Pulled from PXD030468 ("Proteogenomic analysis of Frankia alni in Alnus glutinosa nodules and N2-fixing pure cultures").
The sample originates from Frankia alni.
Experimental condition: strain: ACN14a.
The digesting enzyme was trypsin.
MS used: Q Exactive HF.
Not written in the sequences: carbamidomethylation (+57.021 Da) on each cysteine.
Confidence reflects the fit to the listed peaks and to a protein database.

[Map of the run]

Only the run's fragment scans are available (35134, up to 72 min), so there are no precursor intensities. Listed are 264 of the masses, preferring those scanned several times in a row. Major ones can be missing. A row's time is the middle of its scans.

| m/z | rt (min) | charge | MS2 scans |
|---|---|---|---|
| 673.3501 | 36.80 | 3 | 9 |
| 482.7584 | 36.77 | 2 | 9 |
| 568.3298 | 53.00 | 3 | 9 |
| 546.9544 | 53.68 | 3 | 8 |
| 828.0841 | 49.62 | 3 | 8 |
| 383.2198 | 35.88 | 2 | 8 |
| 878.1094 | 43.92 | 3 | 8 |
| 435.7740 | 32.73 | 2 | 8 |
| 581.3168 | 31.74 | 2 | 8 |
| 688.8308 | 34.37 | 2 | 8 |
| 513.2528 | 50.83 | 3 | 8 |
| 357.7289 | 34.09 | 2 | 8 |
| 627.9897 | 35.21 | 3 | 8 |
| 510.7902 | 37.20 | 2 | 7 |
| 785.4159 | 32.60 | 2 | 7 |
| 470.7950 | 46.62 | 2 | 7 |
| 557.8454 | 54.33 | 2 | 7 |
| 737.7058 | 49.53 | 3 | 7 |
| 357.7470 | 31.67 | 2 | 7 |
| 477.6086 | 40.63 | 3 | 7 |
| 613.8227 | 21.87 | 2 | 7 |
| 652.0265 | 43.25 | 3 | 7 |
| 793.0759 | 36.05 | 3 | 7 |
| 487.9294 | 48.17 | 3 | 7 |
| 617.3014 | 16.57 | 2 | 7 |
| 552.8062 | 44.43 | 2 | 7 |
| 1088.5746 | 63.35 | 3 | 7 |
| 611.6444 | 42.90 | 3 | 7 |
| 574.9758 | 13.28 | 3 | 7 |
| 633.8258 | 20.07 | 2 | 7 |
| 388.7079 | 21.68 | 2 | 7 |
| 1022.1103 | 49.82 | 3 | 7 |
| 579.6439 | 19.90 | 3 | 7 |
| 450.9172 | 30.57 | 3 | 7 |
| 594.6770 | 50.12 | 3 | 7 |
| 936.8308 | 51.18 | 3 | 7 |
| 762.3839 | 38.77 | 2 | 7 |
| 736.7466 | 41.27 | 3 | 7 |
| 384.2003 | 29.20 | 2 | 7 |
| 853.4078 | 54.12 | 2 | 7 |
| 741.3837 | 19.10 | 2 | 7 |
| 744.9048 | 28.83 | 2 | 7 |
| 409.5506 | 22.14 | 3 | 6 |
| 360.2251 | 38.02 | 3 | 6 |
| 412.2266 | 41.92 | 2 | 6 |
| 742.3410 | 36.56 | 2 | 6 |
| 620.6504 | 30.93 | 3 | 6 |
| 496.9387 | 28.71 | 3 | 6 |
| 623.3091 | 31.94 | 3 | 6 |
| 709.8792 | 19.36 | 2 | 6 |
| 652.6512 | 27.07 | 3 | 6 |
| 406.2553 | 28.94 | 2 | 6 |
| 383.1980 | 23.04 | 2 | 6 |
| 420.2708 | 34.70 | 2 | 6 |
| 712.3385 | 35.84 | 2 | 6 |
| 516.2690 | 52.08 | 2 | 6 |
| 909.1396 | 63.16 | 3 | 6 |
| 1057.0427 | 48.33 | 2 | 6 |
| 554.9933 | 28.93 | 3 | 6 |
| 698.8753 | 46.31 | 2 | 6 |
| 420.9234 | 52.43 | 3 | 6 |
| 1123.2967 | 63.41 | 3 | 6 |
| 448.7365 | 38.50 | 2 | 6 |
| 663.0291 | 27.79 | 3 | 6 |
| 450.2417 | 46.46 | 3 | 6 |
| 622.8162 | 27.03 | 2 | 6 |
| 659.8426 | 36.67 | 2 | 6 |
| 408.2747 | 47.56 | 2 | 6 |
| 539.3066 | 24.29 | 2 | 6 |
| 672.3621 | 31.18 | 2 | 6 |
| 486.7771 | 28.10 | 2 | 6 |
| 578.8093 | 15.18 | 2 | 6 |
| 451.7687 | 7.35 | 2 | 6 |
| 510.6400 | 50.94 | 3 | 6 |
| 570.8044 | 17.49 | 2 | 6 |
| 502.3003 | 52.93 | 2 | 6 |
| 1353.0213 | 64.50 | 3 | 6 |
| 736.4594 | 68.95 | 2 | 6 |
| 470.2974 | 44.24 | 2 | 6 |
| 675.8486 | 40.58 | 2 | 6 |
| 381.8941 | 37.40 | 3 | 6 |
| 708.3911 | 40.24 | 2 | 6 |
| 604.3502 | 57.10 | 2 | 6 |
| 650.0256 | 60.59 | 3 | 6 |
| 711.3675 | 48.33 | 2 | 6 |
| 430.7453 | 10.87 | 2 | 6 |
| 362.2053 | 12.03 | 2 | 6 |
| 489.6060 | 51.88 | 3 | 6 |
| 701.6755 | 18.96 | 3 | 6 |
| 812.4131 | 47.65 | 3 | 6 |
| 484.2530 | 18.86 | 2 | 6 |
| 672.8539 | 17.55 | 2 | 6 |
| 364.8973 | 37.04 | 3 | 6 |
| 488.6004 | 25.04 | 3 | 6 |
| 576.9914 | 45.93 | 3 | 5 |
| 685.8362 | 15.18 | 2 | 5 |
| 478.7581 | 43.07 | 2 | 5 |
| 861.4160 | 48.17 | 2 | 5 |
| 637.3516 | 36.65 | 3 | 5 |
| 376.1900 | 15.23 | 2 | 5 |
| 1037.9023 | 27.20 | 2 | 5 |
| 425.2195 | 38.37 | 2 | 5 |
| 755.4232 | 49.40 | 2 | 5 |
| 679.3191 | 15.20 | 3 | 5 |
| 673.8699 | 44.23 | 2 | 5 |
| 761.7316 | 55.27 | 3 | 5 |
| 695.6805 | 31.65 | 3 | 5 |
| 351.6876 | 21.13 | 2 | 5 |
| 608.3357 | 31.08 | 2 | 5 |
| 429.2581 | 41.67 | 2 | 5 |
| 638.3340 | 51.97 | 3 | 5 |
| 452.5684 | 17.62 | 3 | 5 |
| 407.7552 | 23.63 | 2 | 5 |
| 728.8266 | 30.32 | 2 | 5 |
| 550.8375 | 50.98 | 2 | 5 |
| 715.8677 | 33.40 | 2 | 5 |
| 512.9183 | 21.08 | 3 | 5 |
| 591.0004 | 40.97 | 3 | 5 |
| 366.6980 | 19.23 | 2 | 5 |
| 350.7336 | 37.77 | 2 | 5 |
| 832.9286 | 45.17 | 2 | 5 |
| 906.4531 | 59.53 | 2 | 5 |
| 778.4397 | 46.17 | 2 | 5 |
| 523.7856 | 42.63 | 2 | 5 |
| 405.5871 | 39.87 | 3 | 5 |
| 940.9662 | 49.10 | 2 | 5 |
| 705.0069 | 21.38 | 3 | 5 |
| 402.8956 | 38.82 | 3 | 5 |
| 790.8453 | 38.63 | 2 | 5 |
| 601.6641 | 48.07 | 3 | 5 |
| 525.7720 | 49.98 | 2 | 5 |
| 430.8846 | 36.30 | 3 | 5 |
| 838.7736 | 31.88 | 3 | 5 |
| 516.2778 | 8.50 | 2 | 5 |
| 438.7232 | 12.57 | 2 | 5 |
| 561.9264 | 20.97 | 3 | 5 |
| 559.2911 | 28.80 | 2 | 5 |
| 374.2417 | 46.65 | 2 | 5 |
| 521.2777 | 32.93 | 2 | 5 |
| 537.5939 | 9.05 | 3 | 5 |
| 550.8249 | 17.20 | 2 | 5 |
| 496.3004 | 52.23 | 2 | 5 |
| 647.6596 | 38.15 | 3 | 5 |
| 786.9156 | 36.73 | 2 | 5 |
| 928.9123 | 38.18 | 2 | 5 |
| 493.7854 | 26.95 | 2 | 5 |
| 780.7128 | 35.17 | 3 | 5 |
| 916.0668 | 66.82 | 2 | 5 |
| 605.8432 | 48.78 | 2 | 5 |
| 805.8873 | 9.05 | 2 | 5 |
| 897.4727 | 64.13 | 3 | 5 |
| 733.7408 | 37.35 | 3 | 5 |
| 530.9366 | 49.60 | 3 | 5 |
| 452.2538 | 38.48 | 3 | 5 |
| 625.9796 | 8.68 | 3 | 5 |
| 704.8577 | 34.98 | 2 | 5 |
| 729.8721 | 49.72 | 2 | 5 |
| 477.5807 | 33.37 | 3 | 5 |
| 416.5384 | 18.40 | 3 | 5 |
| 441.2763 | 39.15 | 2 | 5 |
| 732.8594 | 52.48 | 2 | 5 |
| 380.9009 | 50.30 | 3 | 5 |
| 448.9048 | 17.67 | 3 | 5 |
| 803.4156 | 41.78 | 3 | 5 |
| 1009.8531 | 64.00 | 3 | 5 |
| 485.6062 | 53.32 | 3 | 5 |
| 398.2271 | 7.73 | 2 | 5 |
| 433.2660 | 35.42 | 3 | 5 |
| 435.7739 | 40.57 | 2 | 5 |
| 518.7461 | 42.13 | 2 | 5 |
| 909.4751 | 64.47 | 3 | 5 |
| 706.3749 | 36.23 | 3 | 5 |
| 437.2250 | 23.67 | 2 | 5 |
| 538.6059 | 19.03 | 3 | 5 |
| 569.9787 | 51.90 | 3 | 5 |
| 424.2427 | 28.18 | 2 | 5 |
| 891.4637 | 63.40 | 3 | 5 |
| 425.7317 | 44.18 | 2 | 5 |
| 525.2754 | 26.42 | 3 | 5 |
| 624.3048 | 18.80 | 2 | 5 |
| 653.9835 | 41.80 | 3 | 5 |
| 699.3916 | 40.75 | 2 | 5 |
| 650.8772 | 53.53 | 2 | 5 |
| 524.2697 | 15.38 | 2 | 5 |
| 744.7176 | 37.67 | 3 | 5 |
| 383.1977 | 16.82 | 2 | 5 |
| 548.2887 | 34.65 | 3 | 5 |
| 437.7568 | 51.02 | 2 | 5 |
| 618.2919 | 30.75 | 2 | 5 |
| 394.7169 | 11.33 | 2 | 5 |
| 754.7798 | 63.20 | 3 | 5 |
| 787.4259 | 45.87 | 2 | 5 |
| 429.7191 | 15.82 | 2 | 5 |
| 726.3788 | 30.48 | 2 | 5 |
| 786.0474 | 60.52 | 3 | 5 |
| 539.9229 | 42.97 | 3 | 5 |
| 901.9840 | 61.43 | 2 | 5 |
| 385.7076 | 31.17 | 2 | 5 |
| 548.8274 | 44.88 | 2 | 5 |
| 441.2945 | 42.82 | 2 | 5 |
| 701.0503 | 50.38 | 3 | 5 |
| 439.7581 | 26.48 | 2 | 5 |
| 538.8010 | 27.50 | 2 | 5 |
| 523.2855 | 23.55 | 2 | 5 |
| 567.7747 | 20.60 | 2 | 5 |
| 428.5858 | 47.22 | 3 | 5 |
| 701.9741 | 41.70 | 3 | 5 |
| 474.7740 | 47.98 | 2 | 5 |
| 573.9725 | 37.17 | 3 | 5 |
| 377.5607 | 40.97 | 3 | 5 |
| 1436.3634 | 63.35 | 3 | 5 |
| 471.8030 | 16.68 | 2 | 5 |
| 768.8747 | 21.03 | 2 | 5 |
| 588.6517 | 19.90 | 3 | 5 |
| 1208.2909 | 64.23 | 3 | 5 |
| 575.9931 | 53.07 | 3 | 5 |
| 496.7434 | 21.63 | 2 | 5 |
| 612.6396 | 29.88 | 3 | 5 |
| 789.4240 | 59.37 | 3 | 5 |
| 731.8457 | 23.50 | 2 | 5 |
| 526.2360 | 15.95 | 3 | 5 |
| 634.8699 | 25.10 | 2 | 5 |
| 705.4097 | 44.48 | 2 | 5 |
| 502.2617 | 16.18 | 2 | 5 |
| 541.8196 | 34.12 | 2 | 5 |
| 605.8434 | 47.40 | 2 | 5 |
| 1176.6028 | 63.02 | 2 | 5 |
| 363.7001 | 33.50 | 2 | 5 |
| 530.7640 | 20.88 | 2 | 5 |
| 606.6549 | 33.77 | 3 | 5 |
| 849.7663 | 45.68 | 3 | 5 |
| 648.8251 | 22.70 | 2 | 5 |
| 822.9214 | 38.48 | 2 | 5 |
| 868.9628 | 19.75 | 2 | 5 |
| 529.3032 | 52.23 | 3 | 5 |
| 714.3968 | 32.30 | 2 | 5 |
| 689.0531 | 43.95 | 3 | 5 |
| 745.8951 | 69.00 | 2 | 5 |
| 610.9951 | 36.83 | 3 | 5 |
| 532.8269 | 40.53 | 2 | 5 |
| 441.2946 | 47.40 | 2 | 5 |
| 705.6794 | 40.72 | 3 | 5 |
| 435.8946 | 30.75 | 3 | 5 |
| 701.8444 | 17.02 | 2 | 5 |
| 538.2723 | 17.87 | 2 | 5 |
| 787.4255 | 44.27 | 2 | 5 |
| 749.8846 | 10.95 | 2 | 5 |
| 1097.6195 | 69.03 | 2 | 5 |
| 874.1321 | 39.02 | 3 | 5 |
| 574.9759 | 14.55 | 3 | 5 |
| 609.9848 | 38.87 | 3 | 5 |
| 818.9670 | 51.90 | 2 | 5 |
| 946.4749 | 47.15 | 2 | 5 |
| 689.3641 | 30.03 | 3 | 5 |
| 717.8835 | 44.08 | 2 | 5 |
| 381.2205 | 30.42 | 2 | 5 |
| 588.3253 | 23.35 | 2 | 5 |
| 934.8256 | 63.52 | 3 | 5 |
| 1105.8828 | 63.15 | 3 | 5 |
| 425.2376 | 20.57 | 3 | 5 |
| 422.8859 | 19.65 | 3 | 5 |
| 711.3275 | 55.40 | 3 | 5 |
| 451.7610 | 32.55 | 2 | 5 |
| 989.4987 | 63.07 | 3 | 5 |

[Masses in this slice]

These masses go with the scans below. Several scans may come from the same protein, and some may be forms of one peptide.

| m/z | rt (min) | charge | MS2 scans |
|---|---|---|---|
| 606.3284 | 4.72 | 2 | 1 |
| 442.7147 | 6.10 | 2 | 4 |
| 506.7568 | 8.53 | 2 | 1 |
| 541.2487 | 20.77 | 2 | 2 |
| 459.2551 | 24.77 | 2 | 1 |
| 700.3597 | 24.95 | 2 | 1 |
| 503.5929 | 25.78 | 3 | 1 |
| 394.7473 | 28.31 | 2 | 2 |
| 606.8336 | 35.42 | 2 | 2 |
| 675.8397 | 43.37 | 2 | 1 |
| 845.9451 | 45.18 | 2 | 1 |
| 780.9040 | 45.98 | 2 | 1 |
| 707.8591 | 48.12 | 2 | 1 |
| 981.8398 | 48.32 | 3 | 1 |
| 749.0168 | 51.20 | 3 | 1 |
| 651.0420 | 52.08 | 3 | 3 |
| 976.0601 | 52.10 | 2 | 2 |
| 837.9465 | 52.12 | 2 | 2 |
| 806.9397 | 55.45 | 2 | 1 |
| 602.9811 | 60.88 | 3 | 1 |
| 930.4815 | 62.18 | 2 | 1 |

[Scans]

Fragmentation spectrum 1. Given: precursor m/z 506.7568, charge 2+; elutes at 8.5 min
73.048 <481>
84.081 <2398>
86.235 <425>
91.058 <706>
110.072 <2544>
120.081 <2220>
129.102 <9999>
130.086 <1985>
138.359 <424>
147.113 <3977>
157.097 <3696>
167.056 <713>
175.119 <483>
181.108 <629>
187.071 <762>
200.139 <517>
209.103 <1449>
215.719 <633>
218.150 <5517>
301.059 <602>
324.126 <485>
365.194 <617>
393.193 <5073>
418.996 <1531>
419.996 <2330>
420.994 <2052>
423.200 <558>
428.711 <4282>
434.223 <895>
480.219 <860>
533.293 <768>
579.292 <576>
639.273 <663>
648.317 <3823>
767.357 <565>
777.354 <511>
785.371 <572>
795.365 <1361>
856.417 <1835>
Match: GVAHDVSEAK - high, 99%
Protein: Aspartokinase (ask, Q0RT24)
Peak labels: 147.113 = y1 +K | 218.150 = y2 +A | 434.223 = y4 +SE | 533.293 = y5 +V | 648.317 = y6 +D | 785.371 = y7 +H | 393.193 = y7^2 | 856.417 = y8 +A | 428.711 = y8^2 | 157.097 = b2 +GV | 365.194 = b4 +AH | 480.219 = b5 +D | 579.292 = b6 +V | 795.365 = b8 +SE | 130.086 = y1-NH3 | 767.357 = y7-H2O | 777.354 = b8-H2O | 129.102 = a2 | 200.139 = a3 | 181.108 = int(AH-CO) | 209.103 = int(AH) | 423.200 = int(VAHD) | 84.081 = imm K-NH3 | 110.072 = imm H

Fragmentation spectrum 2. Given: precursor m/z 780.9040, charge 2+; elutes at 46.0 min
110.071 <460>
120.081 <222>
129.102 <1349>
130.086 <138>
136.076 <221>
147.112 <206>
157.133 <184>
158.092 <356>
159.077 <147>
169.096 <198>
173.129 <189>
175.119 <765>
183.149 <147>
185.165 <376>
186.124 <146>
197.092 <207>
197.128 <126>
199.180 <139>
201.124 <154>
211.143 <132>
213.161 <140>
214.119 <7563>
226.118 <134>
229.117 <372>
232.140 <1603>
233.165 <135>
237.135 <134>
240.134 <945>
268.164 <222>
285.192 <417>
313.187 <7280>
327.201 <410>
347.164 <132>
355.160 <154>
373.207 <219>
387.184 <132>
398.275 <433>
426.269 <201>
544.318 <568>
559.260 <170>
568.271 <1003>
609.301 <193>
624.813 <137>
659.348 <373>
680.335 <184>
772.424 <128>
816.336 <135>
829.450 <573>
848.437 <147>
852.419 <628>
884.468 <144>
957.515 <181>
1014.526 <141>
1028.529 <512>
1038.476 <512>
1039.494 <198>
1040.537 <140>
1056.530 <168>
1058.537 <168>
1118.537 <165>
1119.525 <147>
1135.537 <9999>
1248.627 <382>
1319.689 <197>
Match: VNVIPGEATAYVDGR - high, 99%
Protein: Peptidase (FRAAL2825, Q0RLY4)
Peak labels: 175.119 = y1 +R | 232.140 = y2 +G | 347.164 = y3 +D | 609.301 = y5 +YV | 680.335 = y6 +A | 852.419 = y8 +AT | 1038.476 = y10 +GE | 1135.537 = y11 +P | 568.271 = y11^2 | 1248.627 = y12 +I | 624.813 = y12^2 | 214.119 = b2 +VN | 313.187 = b3 +V | 426.269 = b4 +I | 158.092 = y1-NH3 | 559.260 = y11-H2O^2 | 197.092 = b2-NH3 | 186.124 = a2 | 285.192 = a3 | 398.275 = a4 | 183.149 = int(IP-CO) | 185.165 = int(VI-CO) | 211.143 = int(IP) | 213.161 = int(VI) | 268.164 = int(IPG) | 327.201 = int(NVI) | 355.160 = int(PGEA) | 136.076 = imm Y

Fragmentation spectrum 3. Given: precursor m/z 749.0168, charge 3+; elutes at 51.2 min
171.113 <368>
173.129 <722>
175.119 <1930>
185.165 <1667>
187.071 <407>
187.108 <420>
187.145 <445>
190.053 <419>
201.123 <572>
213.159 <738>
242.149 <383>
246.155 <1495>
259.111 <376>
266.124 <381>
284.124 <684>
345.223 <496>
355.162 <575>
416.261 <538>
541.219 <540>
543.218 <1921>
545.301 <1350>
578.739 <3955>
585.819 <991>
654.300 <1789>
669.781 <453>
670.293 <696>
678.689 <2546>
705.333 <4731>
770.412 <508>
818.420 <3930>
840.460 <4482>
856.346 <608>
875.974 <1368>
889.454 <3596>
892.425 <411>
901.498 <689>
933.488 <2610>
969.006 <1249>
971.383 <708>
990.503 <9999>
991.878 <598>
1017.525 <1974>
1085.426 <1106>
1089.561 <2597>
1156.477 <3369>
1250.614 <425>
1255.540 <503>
Match: AGHGSMISDDNAVTALCEAVAR - high, 99%
Protein: Peptidase (FRAAL2825, Q0RLY4)
Peak labels: 175.119 = y1 +R | 246.155 = y2 +A | 345.223 = y3 +V | 416.261 = y4 +A | 545.301 = y5 +E | 705.333 = y6 +C | 818.420 = y7 +L | 889.454 = y8 +A | 990.503 = y9 +T | 1089.561 = y10 +V | 266.124 = b3 +AGH | 541.219 = b6 +GSM | 654.300 = b7 +I | 856.346 = b9 +SD | 971.383 = b10 +D | 1085.426 = b11 +N | 543.218 = b11^2 | 1156.477 = b12 +A | 578.739 = b12^2 | 1255.540 = b13 +V | 669.781 = b14-H2O^2 | 670.293 = b14-NH3^2 | 171.113 = int(AV) | 173.129 = int(IS-CO) | 201.123 = int(IS) | 242.149 = int(AVA)

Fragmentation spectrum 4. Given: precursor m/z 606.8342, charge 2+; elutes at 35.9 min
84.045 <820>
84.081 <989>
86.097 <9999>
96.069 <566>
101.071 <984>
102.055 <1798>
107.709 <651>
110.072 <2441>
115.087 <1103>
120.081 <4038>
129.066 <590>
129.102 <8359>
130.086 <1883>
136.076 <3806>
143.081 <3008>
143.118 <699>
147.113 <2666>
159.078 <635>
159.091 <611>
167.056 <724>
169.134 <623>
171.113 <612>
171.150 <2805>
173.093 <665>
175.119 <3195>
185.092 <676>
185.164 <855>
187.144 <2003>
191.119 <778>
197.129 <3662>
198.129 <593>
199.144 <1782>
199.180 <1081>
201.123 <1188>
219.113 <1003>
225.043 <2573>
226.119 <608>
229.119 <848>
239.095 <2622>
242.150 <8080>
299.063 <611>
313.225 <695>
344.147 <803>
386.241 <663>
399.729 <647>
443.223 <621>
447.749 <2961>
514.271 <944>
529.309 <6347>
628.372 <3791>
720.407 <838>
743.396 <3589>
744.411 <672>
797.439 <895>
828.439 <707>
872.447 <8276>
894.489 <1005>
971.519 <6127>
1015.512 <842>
Match: AAVVEDVPGVTR - high, 99%
Protein: GTPase Der (der, Q0RNI4)
Peak labels: 175.119 = y1 +R | 529.309 = y5 | 628.372 = y6 +V | 872.447 = y8 +ED | 971.519 = y9 +V | 143.081 = b2 +AA | 242.150 = b3 +V | 115.087 = a2 | 344.147 = int(VED) | 84.045 = imm E-H2O | 102.055 = imm E

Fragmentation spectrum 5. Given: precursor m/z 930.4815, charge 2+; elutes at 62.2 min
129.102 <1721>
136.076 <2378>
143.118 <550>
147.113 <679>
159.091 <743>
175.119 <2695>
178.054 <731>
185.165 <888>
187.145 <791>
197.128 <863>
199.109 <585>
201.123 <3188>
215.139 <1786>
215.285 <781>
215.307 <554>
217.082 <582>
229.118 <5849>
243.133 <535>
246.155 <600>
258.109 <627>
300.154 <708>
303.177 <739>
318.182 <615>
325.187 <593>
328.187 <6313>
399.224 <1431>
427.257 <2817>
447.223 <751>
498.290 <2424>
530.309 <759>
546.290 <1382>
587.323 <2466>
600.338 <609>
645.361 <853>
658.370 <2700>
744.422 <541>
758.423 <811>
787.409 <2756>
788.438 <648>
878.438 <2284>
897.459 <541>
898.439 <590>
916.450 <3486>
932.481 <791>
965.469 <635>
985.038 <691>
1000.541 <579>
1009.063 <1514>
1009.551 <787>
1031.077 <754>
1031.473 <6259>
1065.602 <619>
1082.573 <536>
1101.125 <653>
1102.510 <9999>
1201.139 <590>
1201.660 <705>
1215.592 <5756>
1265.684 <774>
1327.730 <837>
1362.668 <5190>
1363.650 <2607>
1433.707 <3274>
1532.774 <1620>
Match: DLVVAFLADEEAGGGLGAR - high, 99%
Protein: Peptidase (FRAAL2825, Q0RLY4)
Peak labels: 175.119 = y1 +R | 246.155 = y2 +A | 303.177 = y3 +G | 530.309 = y6 +GGL | 587.323 = y7 +G | 658.370 = y8 +A | 787.409 = y9 +E | 916.450 = y10 +E | 1031.473 = y11 +D | 1102.510 = y12 +A | 1215.592 = y13 +L | 1362.668 = y14 +F | 1433.707 = y15 +A | 1532.774 = y16 +V | 229.118 = b2 +DL | 328.187 = b3 +V | 427.257 = b4 +V | 498.290 = b5 +A | 645.361 = b6 +F | 898.439 = y10-H2O | 201.123 = a2 | 258.109 = int(EAG) | 300.154 = int(LAD) | 318.182 = int(VAF) | 447.223 = int(FLAD)

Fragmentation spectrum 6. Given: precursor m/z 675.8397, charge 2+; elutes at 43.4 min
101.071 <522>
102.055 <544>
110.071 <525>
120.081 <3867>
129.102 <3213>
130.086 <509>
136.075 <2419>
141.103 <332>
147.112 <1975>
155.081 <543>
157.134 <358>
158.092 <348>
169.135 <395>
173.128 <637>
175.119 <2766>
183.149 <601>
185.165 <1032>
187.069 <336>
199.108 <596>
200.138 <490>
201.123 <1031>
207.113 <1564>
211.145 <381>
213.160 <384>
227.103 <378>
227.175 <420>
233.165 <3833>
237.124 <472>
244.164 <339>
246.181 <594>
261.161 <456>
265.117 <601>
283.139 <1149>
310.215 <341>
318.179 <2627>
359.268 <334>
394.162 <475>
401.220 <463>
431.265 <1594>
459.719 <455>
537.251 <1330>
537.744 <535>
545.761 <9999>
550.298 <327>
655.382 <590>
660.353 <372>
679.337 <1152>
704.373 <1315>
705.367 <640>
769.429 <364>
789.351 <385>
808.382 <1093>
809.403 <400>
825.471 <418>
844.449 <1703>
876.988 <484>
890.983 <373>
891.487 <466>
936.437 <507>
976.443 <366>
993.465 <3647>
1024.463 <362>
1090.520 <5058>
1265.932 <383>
Match: FLPGQEEEFVR - high, 99%
Protein: Peptidase (FRAAL2825, Q0RLY4)
Peak labels: 175.119 = y1 +R | 550.298 = y4 +EFV | 679.337 = y5 +E | 808.382 = y6 +E | 936.437 = y7 +Q | 993.465 = y8 +G | 1090.520 = y9 +P | 545.761 = y9^2 | 261.161 = b2 +FL | 158.092 = y1-NH3 | 459.719 = y7-H2O^2 | 976.443 = y8-NH3 | 537.251 = y9-NH3^2 | 233.165 = a2 | 155.081 = int(PG) | 183.149 = int(LP-CO) | 211.145 = int(LP) | 283.139 = int(PGQ) | 101.071 = imm Q | 102.055 = imm E | 120.081 = imm F

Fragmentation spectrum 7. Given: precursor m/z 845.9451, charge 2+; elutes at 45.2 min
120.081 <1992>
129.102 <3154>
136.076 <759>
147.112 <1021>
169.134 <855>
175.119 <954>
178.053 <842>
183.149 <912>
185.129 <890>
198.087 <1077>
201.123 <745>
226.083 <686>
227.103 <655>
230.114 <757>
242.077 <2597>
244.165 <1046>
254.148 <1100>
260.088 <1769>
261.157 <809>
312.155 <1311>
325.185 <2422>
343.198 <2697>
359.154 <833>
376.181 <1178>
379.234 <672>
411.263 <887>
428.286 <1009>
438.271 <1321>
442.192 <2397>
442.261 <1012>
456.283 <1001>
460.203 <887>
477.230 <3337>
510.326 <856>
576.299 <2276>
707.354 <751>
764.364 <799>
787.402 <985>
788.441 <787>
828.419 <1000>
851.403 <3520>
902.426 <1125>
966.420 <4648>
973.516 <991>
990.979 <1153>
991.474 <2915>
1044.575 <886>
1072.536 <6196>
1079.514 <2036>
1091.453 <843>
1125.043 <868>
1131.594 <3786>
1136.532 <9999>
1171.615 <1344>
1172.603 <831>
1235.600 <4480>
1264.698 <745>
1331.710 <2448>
Match: LAGTLVGLDSGGAM(ox)SVAR - high, 99%
Protein: Molybdenum binding protein (FRAAL1673, Q0RQ50)
Peak labels: 175.119 = y1 +R | 707.354 = y7 | 764.364 = y8 +G | 851.403 = y9 +S | 966.420 = y10 +D | 1079.514 = y11 +L | 1136.532 = y12 +G | 1235.600 = y13 +V | 185.129 = b2 +LA | 343.198 = b4 +GT | 456.283 = b5 +L | 787.402 = y9-CH4SO | 902.426 = y10-CH4SO | 1072.536 = y12-CH4SO | 325.185 = b4-H2O | 438.271 = b5-H2O | 428.286 = a5 | 230.114 = int(AGT) | 242.077 = int(DSG-H2O) | 260.088 = int(DSG)

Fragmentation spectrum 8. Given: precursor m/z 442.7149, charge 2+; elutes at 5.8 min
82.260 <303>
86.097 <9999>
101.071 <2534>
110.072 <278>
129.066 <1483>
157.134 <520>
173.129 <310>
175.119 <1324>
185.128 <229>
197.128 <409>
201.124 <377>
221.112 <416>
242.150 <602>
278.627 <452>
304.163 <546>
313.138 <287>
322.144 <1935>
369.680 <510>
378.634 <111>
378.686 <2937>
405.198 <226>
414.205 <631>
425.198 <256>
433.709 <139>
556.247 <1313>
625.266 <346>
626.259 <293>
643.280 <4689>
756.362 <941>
Match: no confident match

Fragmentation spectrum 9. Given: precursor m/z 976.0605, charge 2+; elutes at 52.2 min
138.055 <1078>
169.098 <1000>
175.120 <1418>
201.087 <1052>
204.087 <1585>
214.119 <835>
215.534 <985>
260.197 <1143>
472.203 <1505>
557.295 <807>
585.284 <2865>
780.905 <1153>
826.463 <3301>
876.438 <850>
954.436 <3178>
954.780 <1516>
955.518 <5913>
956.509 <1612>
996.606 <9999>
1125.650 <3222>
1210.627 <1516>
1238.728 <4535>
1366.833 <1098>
Match: AAAEELKLEPGTPVTALIK - fairly high, 90%
Protein: Molybdenum binding protein (FRAAL1673, Q0RQ50)
Peak labels: 260.197 = y2 +IK | 996.606 = y10 | 1125.650 = y11 +E | 1238.728 = y12 +L | 1366.833 = y13 +K | 214.119 = b3 +AAA | 472.203 = b5 +EE | 585.284 = b6 +L | 826.463 = b8 +KL | 955.518 = b9 +E | 1210.627 = b12 +PGT | 780.905 = b16-H2O^2 | 557.295 = a6 | 201.087 = int(AE)

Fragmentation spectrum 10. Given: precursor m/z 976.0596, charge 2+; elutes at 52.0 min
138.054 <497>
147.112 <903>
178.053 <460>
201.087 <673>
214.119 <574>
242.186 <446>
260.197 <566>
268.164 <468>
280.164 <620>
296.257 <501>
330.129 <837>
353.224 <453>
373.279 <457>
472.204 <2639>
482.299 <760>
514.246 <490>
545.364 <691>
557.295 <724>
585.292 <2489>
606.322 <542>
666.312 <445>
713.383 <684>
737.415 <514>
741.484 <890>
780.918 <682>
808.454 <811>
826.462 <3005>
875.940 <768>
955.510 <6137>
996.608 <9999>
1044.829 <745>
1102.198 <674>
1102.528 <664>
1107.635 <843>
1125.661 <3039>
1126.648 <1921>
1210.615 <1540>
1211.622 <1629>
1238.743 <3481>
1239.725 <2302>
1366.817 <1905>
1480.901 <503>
The same precursor as scan 9 and at about the same time. Recurring here: scan 9's b8, b9, b12, y2, y10, y11, y12 and y13.
Match: AAAEELKLEPGTPVTALIK - high, 99%
Protein: Molybdenum binding protein (FRAAL1673, Q0RQ50)
Peak labels: 147.112 = y1 +K | 260.197 = y2 +I | 373.279 = y3 +L | 545.364 = y5 +TA | 741.484 = y7 +PV | 996.608 = y10 +PGT | 1125.661 = y11 +E | 1238.743 = y12 +L | 1366.817 = y13 +K | 214.119 = b3 +AAA | 472.204 = b5 +EE | 585.292 = b6 +L | 713.383 = b7 +K | 826.462 = b8 +L | 955.510 = b9 +E | 1210.615 = b12 +PGT | 242.186 = y2-H2O | 1107.635 = y11-H2O | 808.454 = b8-H2O | 780.918 = b16-H2O^2 | 557.295 = a6 | 201.087 = int(AE) | 330.129 = int(AEE) | 482.299 = int(PVTAL) | 1211.622 = b12+i

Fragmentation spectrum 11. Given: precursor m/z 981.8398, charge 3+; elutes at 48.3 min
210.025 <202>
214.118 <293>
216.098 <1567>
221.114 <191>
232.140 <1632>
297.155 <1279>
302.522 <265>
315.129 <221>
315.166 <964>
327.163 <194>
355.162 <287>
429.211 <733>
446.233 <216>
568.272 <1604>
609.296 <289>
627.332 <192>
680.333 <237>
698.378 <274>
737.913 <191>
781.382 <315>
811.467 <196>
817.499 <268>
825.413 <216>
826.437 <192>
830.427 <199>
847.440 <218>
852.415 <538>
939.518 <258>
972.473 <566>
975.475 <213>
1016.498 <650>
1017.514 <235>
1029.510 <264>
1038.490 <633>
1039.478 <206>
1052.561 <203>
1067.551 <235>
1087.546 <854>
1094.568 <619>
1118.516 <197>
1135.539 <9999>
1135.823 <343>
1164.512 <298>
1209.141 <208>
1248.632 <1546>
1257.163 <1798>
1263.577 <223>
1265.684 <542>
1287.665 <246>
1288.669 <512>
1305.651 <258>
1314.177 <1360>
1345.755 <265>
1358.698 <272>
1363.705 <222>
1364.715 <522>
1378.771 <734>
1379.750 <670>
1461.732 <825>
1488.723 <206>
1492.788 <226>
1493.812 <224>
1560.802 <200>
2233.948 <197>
Match: NTVNPTQLQAGEKVNVIPGEATAYVDGR isolated at M+2 - high, 99%
Protein: Peptidase (FRAAL2825, Q0RLY4)
Peak labels: 232.140 = y2 +GR | 446.233 = y4 +VD | 609.296 = y5 +Y | 680.333 = y6 +A | 781.382 = y7 +T | 852.415 = y8 +A | 1038.490 = y10 +GE | 1135.539 = y11 +P | 568.272 = y11^2 | 1248.632 = y12 +I | 1461.732 = y14 +NV | 1560.802 = y15 +V | 1257.163 = y24^2 | 1314.177 = y25^2 +N | 1363.705 = y26^2 +V | 216.098 = b2 +NT | 315.166 = b3 +V | 429.211 = b4 +N | 1067.551 = b10 | 847.440 = b16^2 | 1118.516 = y11-NH3 | 1305.651 = y25-NH3^2 | 297.155 = b3-H2O | 214.118 = int(VN) | 327.163 = int(PTQ) | 355.162 = int(PGEA)

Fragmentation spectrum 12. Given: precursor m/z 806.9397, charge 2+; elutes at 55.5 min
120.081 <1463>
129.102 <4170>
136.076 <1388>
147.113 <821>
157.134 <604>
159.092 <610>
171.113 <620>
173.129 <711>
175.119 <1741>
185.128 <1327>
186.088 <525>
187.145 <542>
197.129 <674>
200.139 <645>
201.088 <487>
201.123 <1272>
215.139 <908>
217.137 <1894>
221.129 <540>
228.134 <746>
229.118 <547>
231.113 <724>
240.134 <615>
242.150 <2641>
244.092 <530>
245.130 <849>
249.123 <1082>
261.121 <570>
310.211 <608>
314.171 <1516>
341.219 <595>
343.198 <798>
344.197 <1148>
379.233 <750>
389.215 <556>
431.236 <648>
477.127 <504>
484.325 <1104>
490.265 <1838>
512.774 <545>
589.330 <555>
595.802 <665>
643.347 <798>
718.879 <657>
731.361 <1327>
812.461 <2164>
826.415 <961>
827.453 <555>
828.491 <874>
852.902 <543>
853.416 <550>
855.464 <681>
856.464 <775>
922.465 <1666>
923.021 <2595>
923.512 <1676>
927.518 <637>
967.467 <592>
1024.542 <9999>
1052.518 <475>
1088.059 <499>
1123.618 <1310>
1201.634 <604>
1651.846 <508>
Match: FTLQVPDGAAEPVIR - fairly high, 90%
Protein: Leucine--tRNA ligase (leuS, Q0RCJ1)
Peak labels: 175.119 = y1 +R | 484.325 = y4 +PVI | 812.461 = y8 | 1024.542 = y10 +PD | 512.774 = y10^2 | 1123.618 = y11 +V | 249.123 = b2 +FT | 490.265 = b4 +LQ | 589.330 = b5 +V | 231.113 = b2-H2O | 344.197 = b3-H2O | 221.129 = a2 | 244.092 = int(DGA) | 310.211 = int(PVI) | 341.219 = int(LQV) | 343.198 = int(TLQ) | 120.081 = imm F

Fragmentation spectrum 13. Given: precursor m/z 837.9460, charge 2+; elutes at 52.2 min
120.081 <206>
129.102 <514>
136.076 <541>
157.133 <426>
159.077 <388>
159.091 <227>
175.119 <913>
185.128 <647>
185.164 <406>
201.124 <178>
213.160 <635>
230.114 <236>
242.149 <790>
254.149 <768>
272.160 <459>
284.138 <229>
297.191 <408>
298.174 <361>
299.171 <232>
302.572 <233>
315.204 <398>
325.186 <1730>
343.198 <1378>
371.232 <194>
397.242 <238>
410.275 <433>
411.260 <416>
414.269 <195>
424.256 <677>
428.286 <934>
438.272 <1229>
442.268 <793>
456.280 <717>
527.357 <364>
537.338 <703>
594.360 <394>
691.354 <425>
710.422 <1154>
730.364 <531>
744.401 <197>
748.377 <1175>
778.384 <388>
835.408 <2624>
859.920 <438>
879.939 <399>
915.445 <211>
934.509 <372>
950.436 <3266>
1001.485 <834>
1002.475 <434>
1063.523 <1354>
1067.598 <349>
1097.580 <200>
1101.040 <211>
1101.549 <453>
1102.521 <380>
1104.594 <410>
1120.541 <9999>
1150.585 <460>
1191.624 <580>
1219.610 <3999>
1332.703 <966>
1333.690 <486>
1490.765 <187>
Against scan 7, the neutral mass is about 16.00 Da lighter. The peaks in common include scan 7's b2, b4, b5 and y1. Shifted by that mass: that scan's y7 to 691.354, y8 to 748.377, y9 to 835.408, y10 to 950.436, y11 to 1063.523.
Match: LAGTLVGLDSGGAMSVAR - high, 99%
Protein: Molybdenum binding protein (FRAAL1673, Q0RQ50)
Peak labels: 175.119 = y1 +R | 691.354 = y7 | 748.377 = y8 +G | 835.408 = y9 +S | 950.436 = y10 +D | 1063.523 = y11 +L | 1120.541 = y12 +G | 1219.610 = y13 +V | 1332.703 = y14 +L | 1490.765 = y16 +GT | 185.128 = b2 +LA | 242.149 = b3 +G | 343.198 = b4 +T | 456.280 = b5 +L | 730.364 = y8-H2O | 325.186 = b4-H2O | 438.272 = b5-H2O | 537.338 = b6-H2O | 594.360 = b7-H2O | 157.133 = a2 | 315.204 = a4 | 428.286 = a5 | 159.077 = int(GT) | 185.164 = int(LV-CO) | 213.160 = int(LV) | 230.114 = int(AGT) | 254.149 = int(GTL-H2O) | 272.160 = int(GTL) | 371.232 = int(GTLV)

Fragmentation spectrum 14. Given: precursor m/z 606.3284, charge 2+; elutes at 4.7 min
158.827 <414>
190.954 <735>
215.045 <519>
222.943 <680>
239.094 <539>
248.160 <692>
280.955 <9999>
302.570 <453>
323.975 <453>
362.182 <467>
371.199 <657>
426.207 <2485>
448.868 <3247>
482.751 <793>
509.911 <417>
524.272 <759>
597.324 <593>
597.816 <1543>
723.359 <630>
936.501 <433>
Match: RVDSQHQLTK - fairly high, 90%
Protein: Fructose-1,6-bisphosphatase (glpX, Q0RCQ6)
Peak labels: 248.160 = y2 +TK | 371.199 = b3 +RVD | 723.359 = b6 +SQH | 362.182 = b6^2 | 426.207 = b7^2 +Q | 482.751 = b8^2 +L | 524.272 = b9-H2O^2 | 597.324 = parent-H2O^2 | 597.816 = parent-NH3^2

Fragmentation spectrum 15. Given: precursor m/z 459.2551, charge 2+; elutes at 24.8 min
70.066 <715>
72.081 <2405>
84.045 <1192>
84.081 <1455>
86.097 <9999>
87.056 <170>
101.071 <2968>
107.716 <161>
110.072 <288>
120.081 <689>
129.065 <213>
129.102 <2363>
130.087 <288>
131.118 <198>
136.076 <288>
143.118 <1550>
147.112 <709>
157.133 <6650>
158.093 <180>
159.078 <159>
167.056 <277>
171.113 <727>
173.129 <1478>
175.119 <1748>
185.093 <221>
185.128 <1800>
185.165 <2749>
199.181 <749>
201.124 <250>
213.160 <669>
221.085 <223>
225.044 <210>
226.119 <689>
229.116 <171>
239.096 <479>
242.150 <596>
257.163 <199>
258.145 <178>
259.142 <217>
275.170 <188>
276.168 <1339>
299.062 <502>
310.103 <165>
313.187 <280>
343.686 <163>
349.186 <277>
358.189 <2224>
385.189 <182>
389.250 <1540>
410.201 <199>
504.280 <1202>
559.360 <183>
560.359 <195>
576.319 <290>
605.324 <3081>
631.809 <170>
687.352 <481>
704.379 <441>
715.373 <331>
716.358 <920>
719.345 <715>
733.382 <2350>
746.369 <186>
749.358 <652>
Match: ALQTDLTR - high, 99%
Protein: BFN domain-containing protein (FRAAL2273, Q0RNG6)
Peak labels: 175.119 = y1 +R | 276.168 = y2 +T | 389.250 = y3 +L | 504.280 = y4 +D | 605.324 = y5 +T | 733.382 = y6 +Q | 185.128 = b2 +AL | 313.187 = b3 +Q | 158.093 = y1-NH3 | 259.142 = y2-NH3 | 715.373 = y6-H2O | 716.358 = y6-NH3 | 358.189 = y6-H2O^2 | 157.133 = a2 | 201.124 = int(DL-CO) | 229.116 = int(DL) | 242.150 = int(LQ) | 84.045 = imm Q-NH3 | 86.097 = imm L/I | 101.071 = imm Q

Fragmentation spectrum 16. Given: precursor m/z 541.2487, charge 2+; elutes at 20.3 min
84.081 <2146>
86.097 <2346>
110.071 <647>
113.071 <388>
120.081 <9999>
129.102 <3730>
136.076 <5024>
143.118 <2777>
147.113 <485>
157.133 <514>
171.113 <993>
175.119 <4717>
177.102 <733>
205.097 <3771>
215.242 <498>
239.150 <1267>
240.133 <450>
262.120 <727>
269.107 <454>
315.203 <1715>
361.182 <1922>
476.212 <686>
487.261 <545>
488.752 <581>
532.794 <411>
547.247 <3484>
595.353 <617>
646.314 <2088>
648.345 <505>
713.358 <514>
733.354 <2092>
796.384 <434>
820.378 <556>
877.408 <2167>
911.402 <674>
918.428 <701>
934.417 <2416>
Match: FGGSSVADADR - high, 99%
Protein: Aspartokinase (ask, Q0RT24)
Peak labels: 175.119 = y1 +R | 361.182 = y3 +AD | 476.212 = y4 +D | 547.247 = y5 +A | 646.314 = y6 +V | 733.354 = y7 +S | 820.378 = y8 +S | 877.408 = y9 +G | 934.417 = y10 +G | 205.097 = b2 +FG | 262.120 = b3 +G | 177.102 = a2 | 143.118 = int(VA-CO) | 171.113 = int(VA) | 120.081 = imm F

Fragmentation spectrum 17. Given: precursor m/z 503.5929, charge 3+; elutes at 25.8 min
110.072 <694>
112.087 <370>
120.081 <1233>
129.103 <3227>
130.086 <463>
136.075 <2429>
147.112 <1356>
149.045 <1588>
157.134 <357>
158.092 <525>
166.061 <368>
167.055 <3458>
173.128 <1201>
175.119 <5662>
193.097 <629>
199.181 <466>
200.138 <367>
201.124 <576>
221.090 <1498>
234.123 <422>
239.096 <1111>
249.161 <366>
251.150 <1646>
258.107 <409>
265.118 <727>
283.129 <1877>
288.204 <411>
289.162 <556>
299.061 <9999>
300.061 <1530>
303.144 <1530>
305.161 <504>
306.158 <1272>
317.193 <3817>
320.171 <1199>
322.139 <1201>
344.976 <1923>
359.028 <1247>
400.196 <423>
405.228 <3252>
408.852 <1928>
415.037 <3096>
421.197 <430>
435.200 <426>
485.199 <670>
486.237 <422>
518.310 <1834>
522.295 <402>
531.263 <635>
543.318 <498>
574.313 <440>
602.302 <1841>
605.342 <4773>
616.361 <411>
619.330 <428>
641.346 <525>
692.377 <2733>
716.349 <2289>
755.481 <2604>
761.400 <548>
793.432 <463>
Match: YRPGGANTSSLVMR - high, 99%
Protein: Fructose-1,6-bisphosphatase (glpX, Q0RCQ6)
Peak labels: 175.119 = y1 +R | 306.158 = y2 +M | 405.228 = y3 +V | 518.310 = y4 +L | 605.342 = y5 +S | 692.377 = y6 +S | 793.432 = y7 +T | 320.171 = b2 +YR | 531.263 = b5 +PGG | 602.302 = b6 +A | 716.349 = b7 +N | 158.092 = y1-NH3 | 251.150 = y4-NH3^2 | 303.144 = b2-NH3 | 400.196 = b3-NH3 | 112.087 = imm R-NH3 | 136.075 = imm Y

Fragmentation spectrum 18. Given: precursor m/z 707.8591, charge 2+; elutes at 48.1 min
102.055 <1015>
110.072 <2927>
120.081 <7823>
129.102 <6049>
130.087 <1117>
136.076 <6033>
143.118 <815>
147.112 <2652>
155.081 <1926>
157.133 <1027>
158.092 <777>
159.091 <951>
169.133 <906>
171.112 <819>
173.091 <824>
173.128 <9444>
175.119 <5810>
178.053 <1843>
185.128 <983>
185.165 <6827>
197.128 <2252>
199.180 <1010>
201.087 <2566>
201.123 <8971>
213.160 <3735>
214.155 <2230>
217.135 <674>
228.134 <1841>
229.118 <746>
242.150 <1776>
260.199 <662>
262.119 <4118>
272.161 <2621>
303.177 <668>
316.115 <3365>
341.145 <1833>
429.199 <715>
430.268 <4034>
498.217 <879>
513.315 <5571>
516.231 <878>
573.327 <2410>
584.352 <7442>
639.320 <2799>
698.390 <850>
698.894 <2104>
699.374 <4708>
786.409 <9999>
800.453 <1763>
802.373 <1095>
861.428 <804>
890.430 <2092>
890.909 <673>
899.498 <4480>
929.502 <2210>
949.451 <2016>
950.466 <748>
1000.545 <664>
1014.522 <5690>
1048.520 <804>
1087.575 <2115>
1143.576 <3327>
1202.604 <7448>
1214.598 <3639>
Match: SLAEDLSDAPLGAR - high, 99%
Protein: Uncharacterized protein (FRAAL2310, Q0RND0)
Peak labels: 175.119 = y1 +R | 303.177 = y3 +GA | 513.315 = y5 +PL | 584.352 = y6 +A | 699.374 = y7 +D | 786.409 = y8 +S | 899.498 = y9 +L | 1014.522 = y10 +D | 1143.576 = y11 +E | 1214.598 = y12 +A | 201.123 = b2 +SL | 272.161 = b3 +A | 516.231 = b5 +ED | 158.092 = y1-NH3 | 498.217 = b5-H2O | 173.128 = a2 | 143.118 = int(LG-CO) | 157.133 = int(LA-CO) | 171.112 = int(LG) | 173.091 = int(AE-CO) | 185.128 = int(LA) | 201.087 = int(AE) | 229.118 = int(DL) | 242.150 = int(LGA) | 316.115 = int(AED) | 429.199 = int(LAED) | 102.055 = imm E

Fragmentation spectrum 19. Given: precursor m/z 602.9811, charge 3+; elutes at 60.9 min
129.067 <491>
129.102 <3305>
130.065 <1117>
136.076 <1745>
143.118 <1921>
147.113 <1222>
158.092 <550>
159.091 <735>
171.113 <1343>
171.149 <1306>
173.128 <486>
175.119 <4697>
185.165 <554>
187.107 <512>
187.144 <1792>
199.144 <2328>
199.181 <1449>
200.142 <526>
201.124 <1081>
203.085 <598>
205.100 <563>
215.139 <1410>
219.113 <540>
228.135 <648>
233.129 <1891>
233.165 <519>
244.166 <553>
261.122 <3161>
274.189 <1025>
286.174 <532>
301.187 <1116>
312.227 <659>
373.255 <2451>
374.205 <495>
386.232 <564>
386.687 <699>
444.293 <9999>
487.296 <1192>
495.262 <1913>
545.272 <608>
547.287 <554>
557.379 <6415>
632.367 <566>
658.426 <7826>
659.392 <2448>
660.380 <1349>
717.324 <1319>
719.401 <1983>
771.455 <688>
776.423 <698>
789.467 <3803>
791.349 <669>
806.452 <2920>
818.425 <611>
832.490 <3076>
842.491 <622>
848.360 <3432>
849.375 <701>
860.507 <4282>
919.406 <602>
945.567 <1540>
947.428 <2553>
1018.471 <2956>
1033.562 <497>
Match: GAVDMKDMVAMTLAVVR - high, 99%
Protein: Peptidase (FRAAL2825, Q0RLY4)
Peak labels: 175.119 = y1 +R | 274.189 = y2 +V | 373.255 = y3 +V | 444.293 = y4 +A | 557.379 = y5 +L | 658.426 = y6 +T | 789.467 = y7 +M | 860.507 = y8 +A | 129.067 = b2 +GA | 228.135 = b3 +V | 717.324 = b7 | 848.360 = b8 +M | 947.428 = b9 +V | 1018.471 = b10 +A | 158.092 = y1-NH3 | 771.455 = y7-H2O | 386.232 = y7-H2O^2 | 842.491 = y8-H2O | 200.142 = a3 | 143.118 = int(AV-CO) | 171.113 = int(AV) | 171.149 = int(VV-CO) | 187.144 = int(TL-CO) | 199.144 = int(VV) | 203.085 = int(AM) | 215.139 = int(TL) | 286.174 = int(TLA)

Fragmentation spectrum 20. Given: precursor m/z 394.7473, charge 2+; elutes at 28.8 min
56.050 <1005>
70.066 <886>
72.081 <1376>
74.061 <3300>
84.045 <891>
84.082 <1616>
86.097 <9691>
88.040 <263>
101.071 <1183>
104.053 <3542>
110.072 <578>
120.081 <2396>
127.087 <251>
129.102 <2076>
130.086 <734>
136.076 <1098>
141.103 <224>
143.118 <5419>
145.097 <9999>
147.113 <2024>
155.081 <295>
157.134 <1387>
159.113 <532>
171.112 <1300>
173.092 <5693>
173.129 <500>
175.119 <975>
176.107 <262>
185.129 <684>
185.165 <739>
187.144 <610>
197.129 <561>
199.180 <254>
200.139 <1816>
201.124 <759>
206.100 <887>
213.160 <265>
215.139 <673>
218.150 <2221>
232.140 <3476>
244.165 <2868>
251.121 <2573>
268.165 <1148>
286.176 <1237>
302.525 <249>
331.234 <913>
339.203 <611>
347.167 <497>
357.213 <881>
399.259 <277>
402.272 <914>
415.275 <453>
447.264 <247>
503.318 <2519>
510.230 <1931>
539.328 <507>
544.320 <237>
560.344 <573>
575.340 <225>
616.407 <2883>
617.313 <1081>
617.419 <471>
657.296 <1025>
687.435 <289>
Match: TALTALAK - high, 99%
Protein: Aspartokinase (ask, Q0RT24)
Peak labels: 147.113 = y1 +K | 218.150 = y2 +A | 331.234 = y3 +L | 402.272 = y4 +A | 503.318 = y5 +T | 616.407 = y6 +L | 687.435 = y7 +A | 173.092 = b2 +TA | 286.176 = b3 +L | 129.102 = y1-H2O | 130.086 = y1-NH3 | 200.139 = y2-H2O | 201.124 = y2-NH3 | 155.081 = b2-H2O | 268.165 = b3-H2O | 74.061 = a1 | 145.097 = a2 | 157.134 = int(AL-CO) | 185.129 = int(AL) | 187.144 = int(LT-CO) | 197.129 = int(LT-H2O) | 215.139 = int(LT) | 357.213 = int(ALTA) | 399.259 = int(LTAL) | 84.082 = imm K-NH3 | 86.097 = imm L/I

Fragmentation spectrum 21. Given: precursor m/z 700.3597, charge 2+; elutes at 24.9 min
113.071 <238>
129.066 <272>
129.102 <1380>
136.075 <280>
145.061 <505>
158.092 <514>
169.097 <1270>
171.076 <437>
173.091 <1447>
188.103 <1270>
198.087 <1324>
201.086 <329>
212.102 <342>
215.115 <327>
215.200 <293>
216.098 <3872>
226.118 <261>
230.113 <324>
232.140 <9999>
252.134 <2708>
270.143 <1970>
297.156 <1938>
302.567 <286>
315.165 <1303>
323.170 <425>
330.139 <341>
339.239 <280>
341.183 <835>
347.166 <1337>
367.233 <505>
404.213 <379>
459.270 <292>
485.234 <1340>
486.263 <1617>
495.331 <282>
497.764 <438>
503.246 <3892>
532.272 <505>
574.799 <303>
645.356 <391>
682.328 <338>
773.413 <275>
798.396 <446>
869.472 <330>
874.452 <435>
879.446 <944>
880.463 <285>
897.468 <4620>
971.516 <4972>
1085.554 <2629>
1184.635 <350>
Match: NTVNPTQLQAGEK - high, 99%
Protein: Peptidase (FRAAL2825, Q0RLY4)
Peak labels: 404.213 = y4 | 532.272 = y5 +Q | 645.356 = y6 +L | 773.413 = y7 +Q | 874.452 = y8 +T | 971.516 = y9 +P | 486.263 = y9^2 | 1085.554 = y10 +N | 1184.635 = y11 +V | 216.098 = b2 +NT | 315.165 = b3 +V | 129.102 = y1-H2O | 198.087 = b2-H2O | 297.156 = b3-H2O | 188.103 = a2

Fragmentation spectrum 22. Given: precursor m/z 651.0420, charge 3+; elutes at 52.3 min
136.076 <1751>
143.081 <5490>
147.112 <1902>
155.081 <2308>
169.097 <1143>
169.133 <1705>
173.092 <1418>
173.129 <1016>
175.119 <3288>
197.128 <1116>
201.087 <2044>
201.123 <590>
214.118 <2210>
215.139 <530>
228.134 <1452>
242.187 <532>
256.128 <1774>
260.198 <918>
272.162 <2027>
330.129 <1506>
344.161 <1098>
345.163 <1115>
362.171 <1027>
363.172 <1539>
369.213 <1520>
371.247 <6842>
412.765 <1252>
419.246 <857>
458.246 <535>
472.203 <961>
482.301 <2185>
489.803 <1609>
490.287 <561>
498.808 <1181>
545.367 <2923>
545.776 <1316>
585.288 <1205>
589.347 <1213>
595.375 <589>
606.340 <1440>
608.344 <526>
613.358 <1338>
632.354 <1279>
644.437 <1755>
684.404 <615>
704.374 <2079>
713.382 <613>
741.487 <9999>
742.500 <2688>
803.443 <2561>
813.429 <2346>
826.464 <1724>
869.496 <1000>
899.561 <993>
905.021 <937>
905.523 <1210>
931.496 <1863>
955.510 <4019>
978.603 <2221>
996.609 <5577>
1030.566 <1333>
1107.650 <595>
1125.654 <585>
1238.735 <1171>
Same neutral mass as scan 10, at another charge and at about the same time. Shared peaks include that scan's b9, y1, y2, y5, y7, y10, y11 and y12.
Match: AAAEELKLEPGTPVTALIK - high, 99%
Protein: Molybdenum binding protein (FRAAL1673, Q0RQ50)
Peak labels: 147.112 = y1 +K | 260.198 = y2 +I | 545.367 = y5 +TAL | 644.437 = y6 +V | 741.487 = y7 +P | 371.247 = y7^2 | 899.561 = y9 +GT | 996.609 = y10 +P | 498.808 = y10^2 | 1125.654 = y11 +E | 1238.735 = y12 +L | 869.496 = y16^2 | 905.021 = y17^2 +A | 143.081 = b2 +AA | 214.118 = b3 +A | 472.203 = b5 +EE | 585.288 = b6 +L | 713.382 = b7 +K | 826.464 = b8 +L | 955.510 = b9 +E | 242.187 = y2-H2O | 412.765 = y8-H2O^2 | 978.603 = y10-H2O | 489.803 = y10-H2O^2 | 1107.650 = y11-H2O | 155.081 = int(PG) | 169.133 = int(PV-CO) | 173.092 = int(TA) | 173.129 = int(VT-CO) | 197.128 = int(PV) | 201.087 = int(AE) | 201.123 = int(VT) | 256.128 = int(PGT) | 272.162 = int(VTA) | 330.129 = int(AEE) | 369.213 = int(PVTA) | 482.301 = int(PVTAL) | 905.523 = y17^2+i

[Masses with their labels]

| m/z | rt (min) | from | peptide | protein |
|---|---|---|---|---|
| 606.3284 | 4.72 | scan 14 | RVDSQHQLTK | glpX |
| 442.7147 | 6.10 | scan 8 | unknown | - |
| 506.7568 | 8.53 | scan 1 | GVAHDVSEAK | ask |
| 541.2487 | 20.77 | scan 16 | FGGSSVADADR | ask |
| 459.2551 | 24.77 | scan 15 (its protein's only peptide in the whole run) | ALQTDLTR | BFN domain-containing protein (Q0RNG6) (rests on one peptide) |
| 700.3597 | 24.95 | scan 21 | NTVNPTQLQAGEK | Peptidase (Q0RLY4) |
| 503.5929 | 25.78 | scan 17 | YRPGGANTSSLVMR | glpX |
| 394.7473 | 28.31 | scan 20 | TALTALAK | ask |
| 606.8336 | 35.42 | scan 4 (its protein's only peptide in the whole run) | AAVVEDVPGVTR | der (rests on one peptide) |
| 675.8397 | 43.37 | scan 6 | FLPGQEEEFVR | Peptidase (Q0RLY4) |
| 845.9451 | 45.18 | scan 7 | LAGTLVGLDSGGAM(ox)SVAR | Molybdenum binding protein (Q0RQ50) |
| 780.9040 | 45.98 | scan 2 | VNVIPGEATAYVDGR | Peptidase (Q0RLY4) |
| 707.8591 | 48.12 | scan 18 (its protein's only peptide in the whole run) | SLAEDLSDAPLGAR | Uncharacterized protein (Q0RND0) (rests on one peptide) |
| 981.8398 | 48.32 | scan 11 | NTVNPTQLQAGEKVNVIPGEATAYVDGR isolated at M+2 | Peptidase (Q0RLY4) |
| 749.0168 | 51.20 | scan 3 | AGHGSMISDDNAVTALCEAVAR | Peptidase (Q0RLY4) |
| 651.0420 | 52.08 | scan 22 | AAAEELKLEPGTPVTALIK | Molybdenum binding protein (Q0RQ50) |
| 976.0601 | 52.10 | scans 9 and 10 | AAAEELKLEPGTPVTALIK | Molybdenum binding protein (Q0RQ50) |
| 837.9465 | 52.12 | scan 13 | LAGTLVGLDSGGAMSVAR | Molybdenum binding protein (Q0RQ50) |
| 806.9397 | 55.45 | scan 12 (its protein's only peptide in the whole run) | FTLQVPDGAAEPVIR | leuS (rests on one peptide) |
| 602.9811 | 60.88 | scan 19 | GAVDMKDMVAMTLAVVR | Peptidase (Q0RLY4) |
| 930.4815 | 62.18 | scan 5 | DLVVAFLADEEAGGGLGAR | Peptidase (Q0RLY4) |

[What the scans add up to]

- Scans 1, 16 and 20: 3 peptides of Aspartokinase (ask, Q0RT24). These scans cover residues 8-18, 257-266 and 321-328 of its 422 residues.
- Scans 2, 3, 5, 6, 11, 19 and 21: 7 peptides of Peptidase (FRAAL2825, Q0RLY4). These scans cover residues 110-126, 138-156, 210-231 and 285-323 of its 434 residues.
- Scans 7, 9, 10, 13 and 22: 2 peptides of Molybdenum binding protein (FRAAL1673, Q0RQ50). These scans cover residues 80-97 and 113-131 of its 140 residues.
- Scans 14 and 17: 2 peptides of Fructose-1,6-bisphosphatase (glpX, Q0RCQ6). These scans cover residues 295-308 and 316-325 of its 334 residues.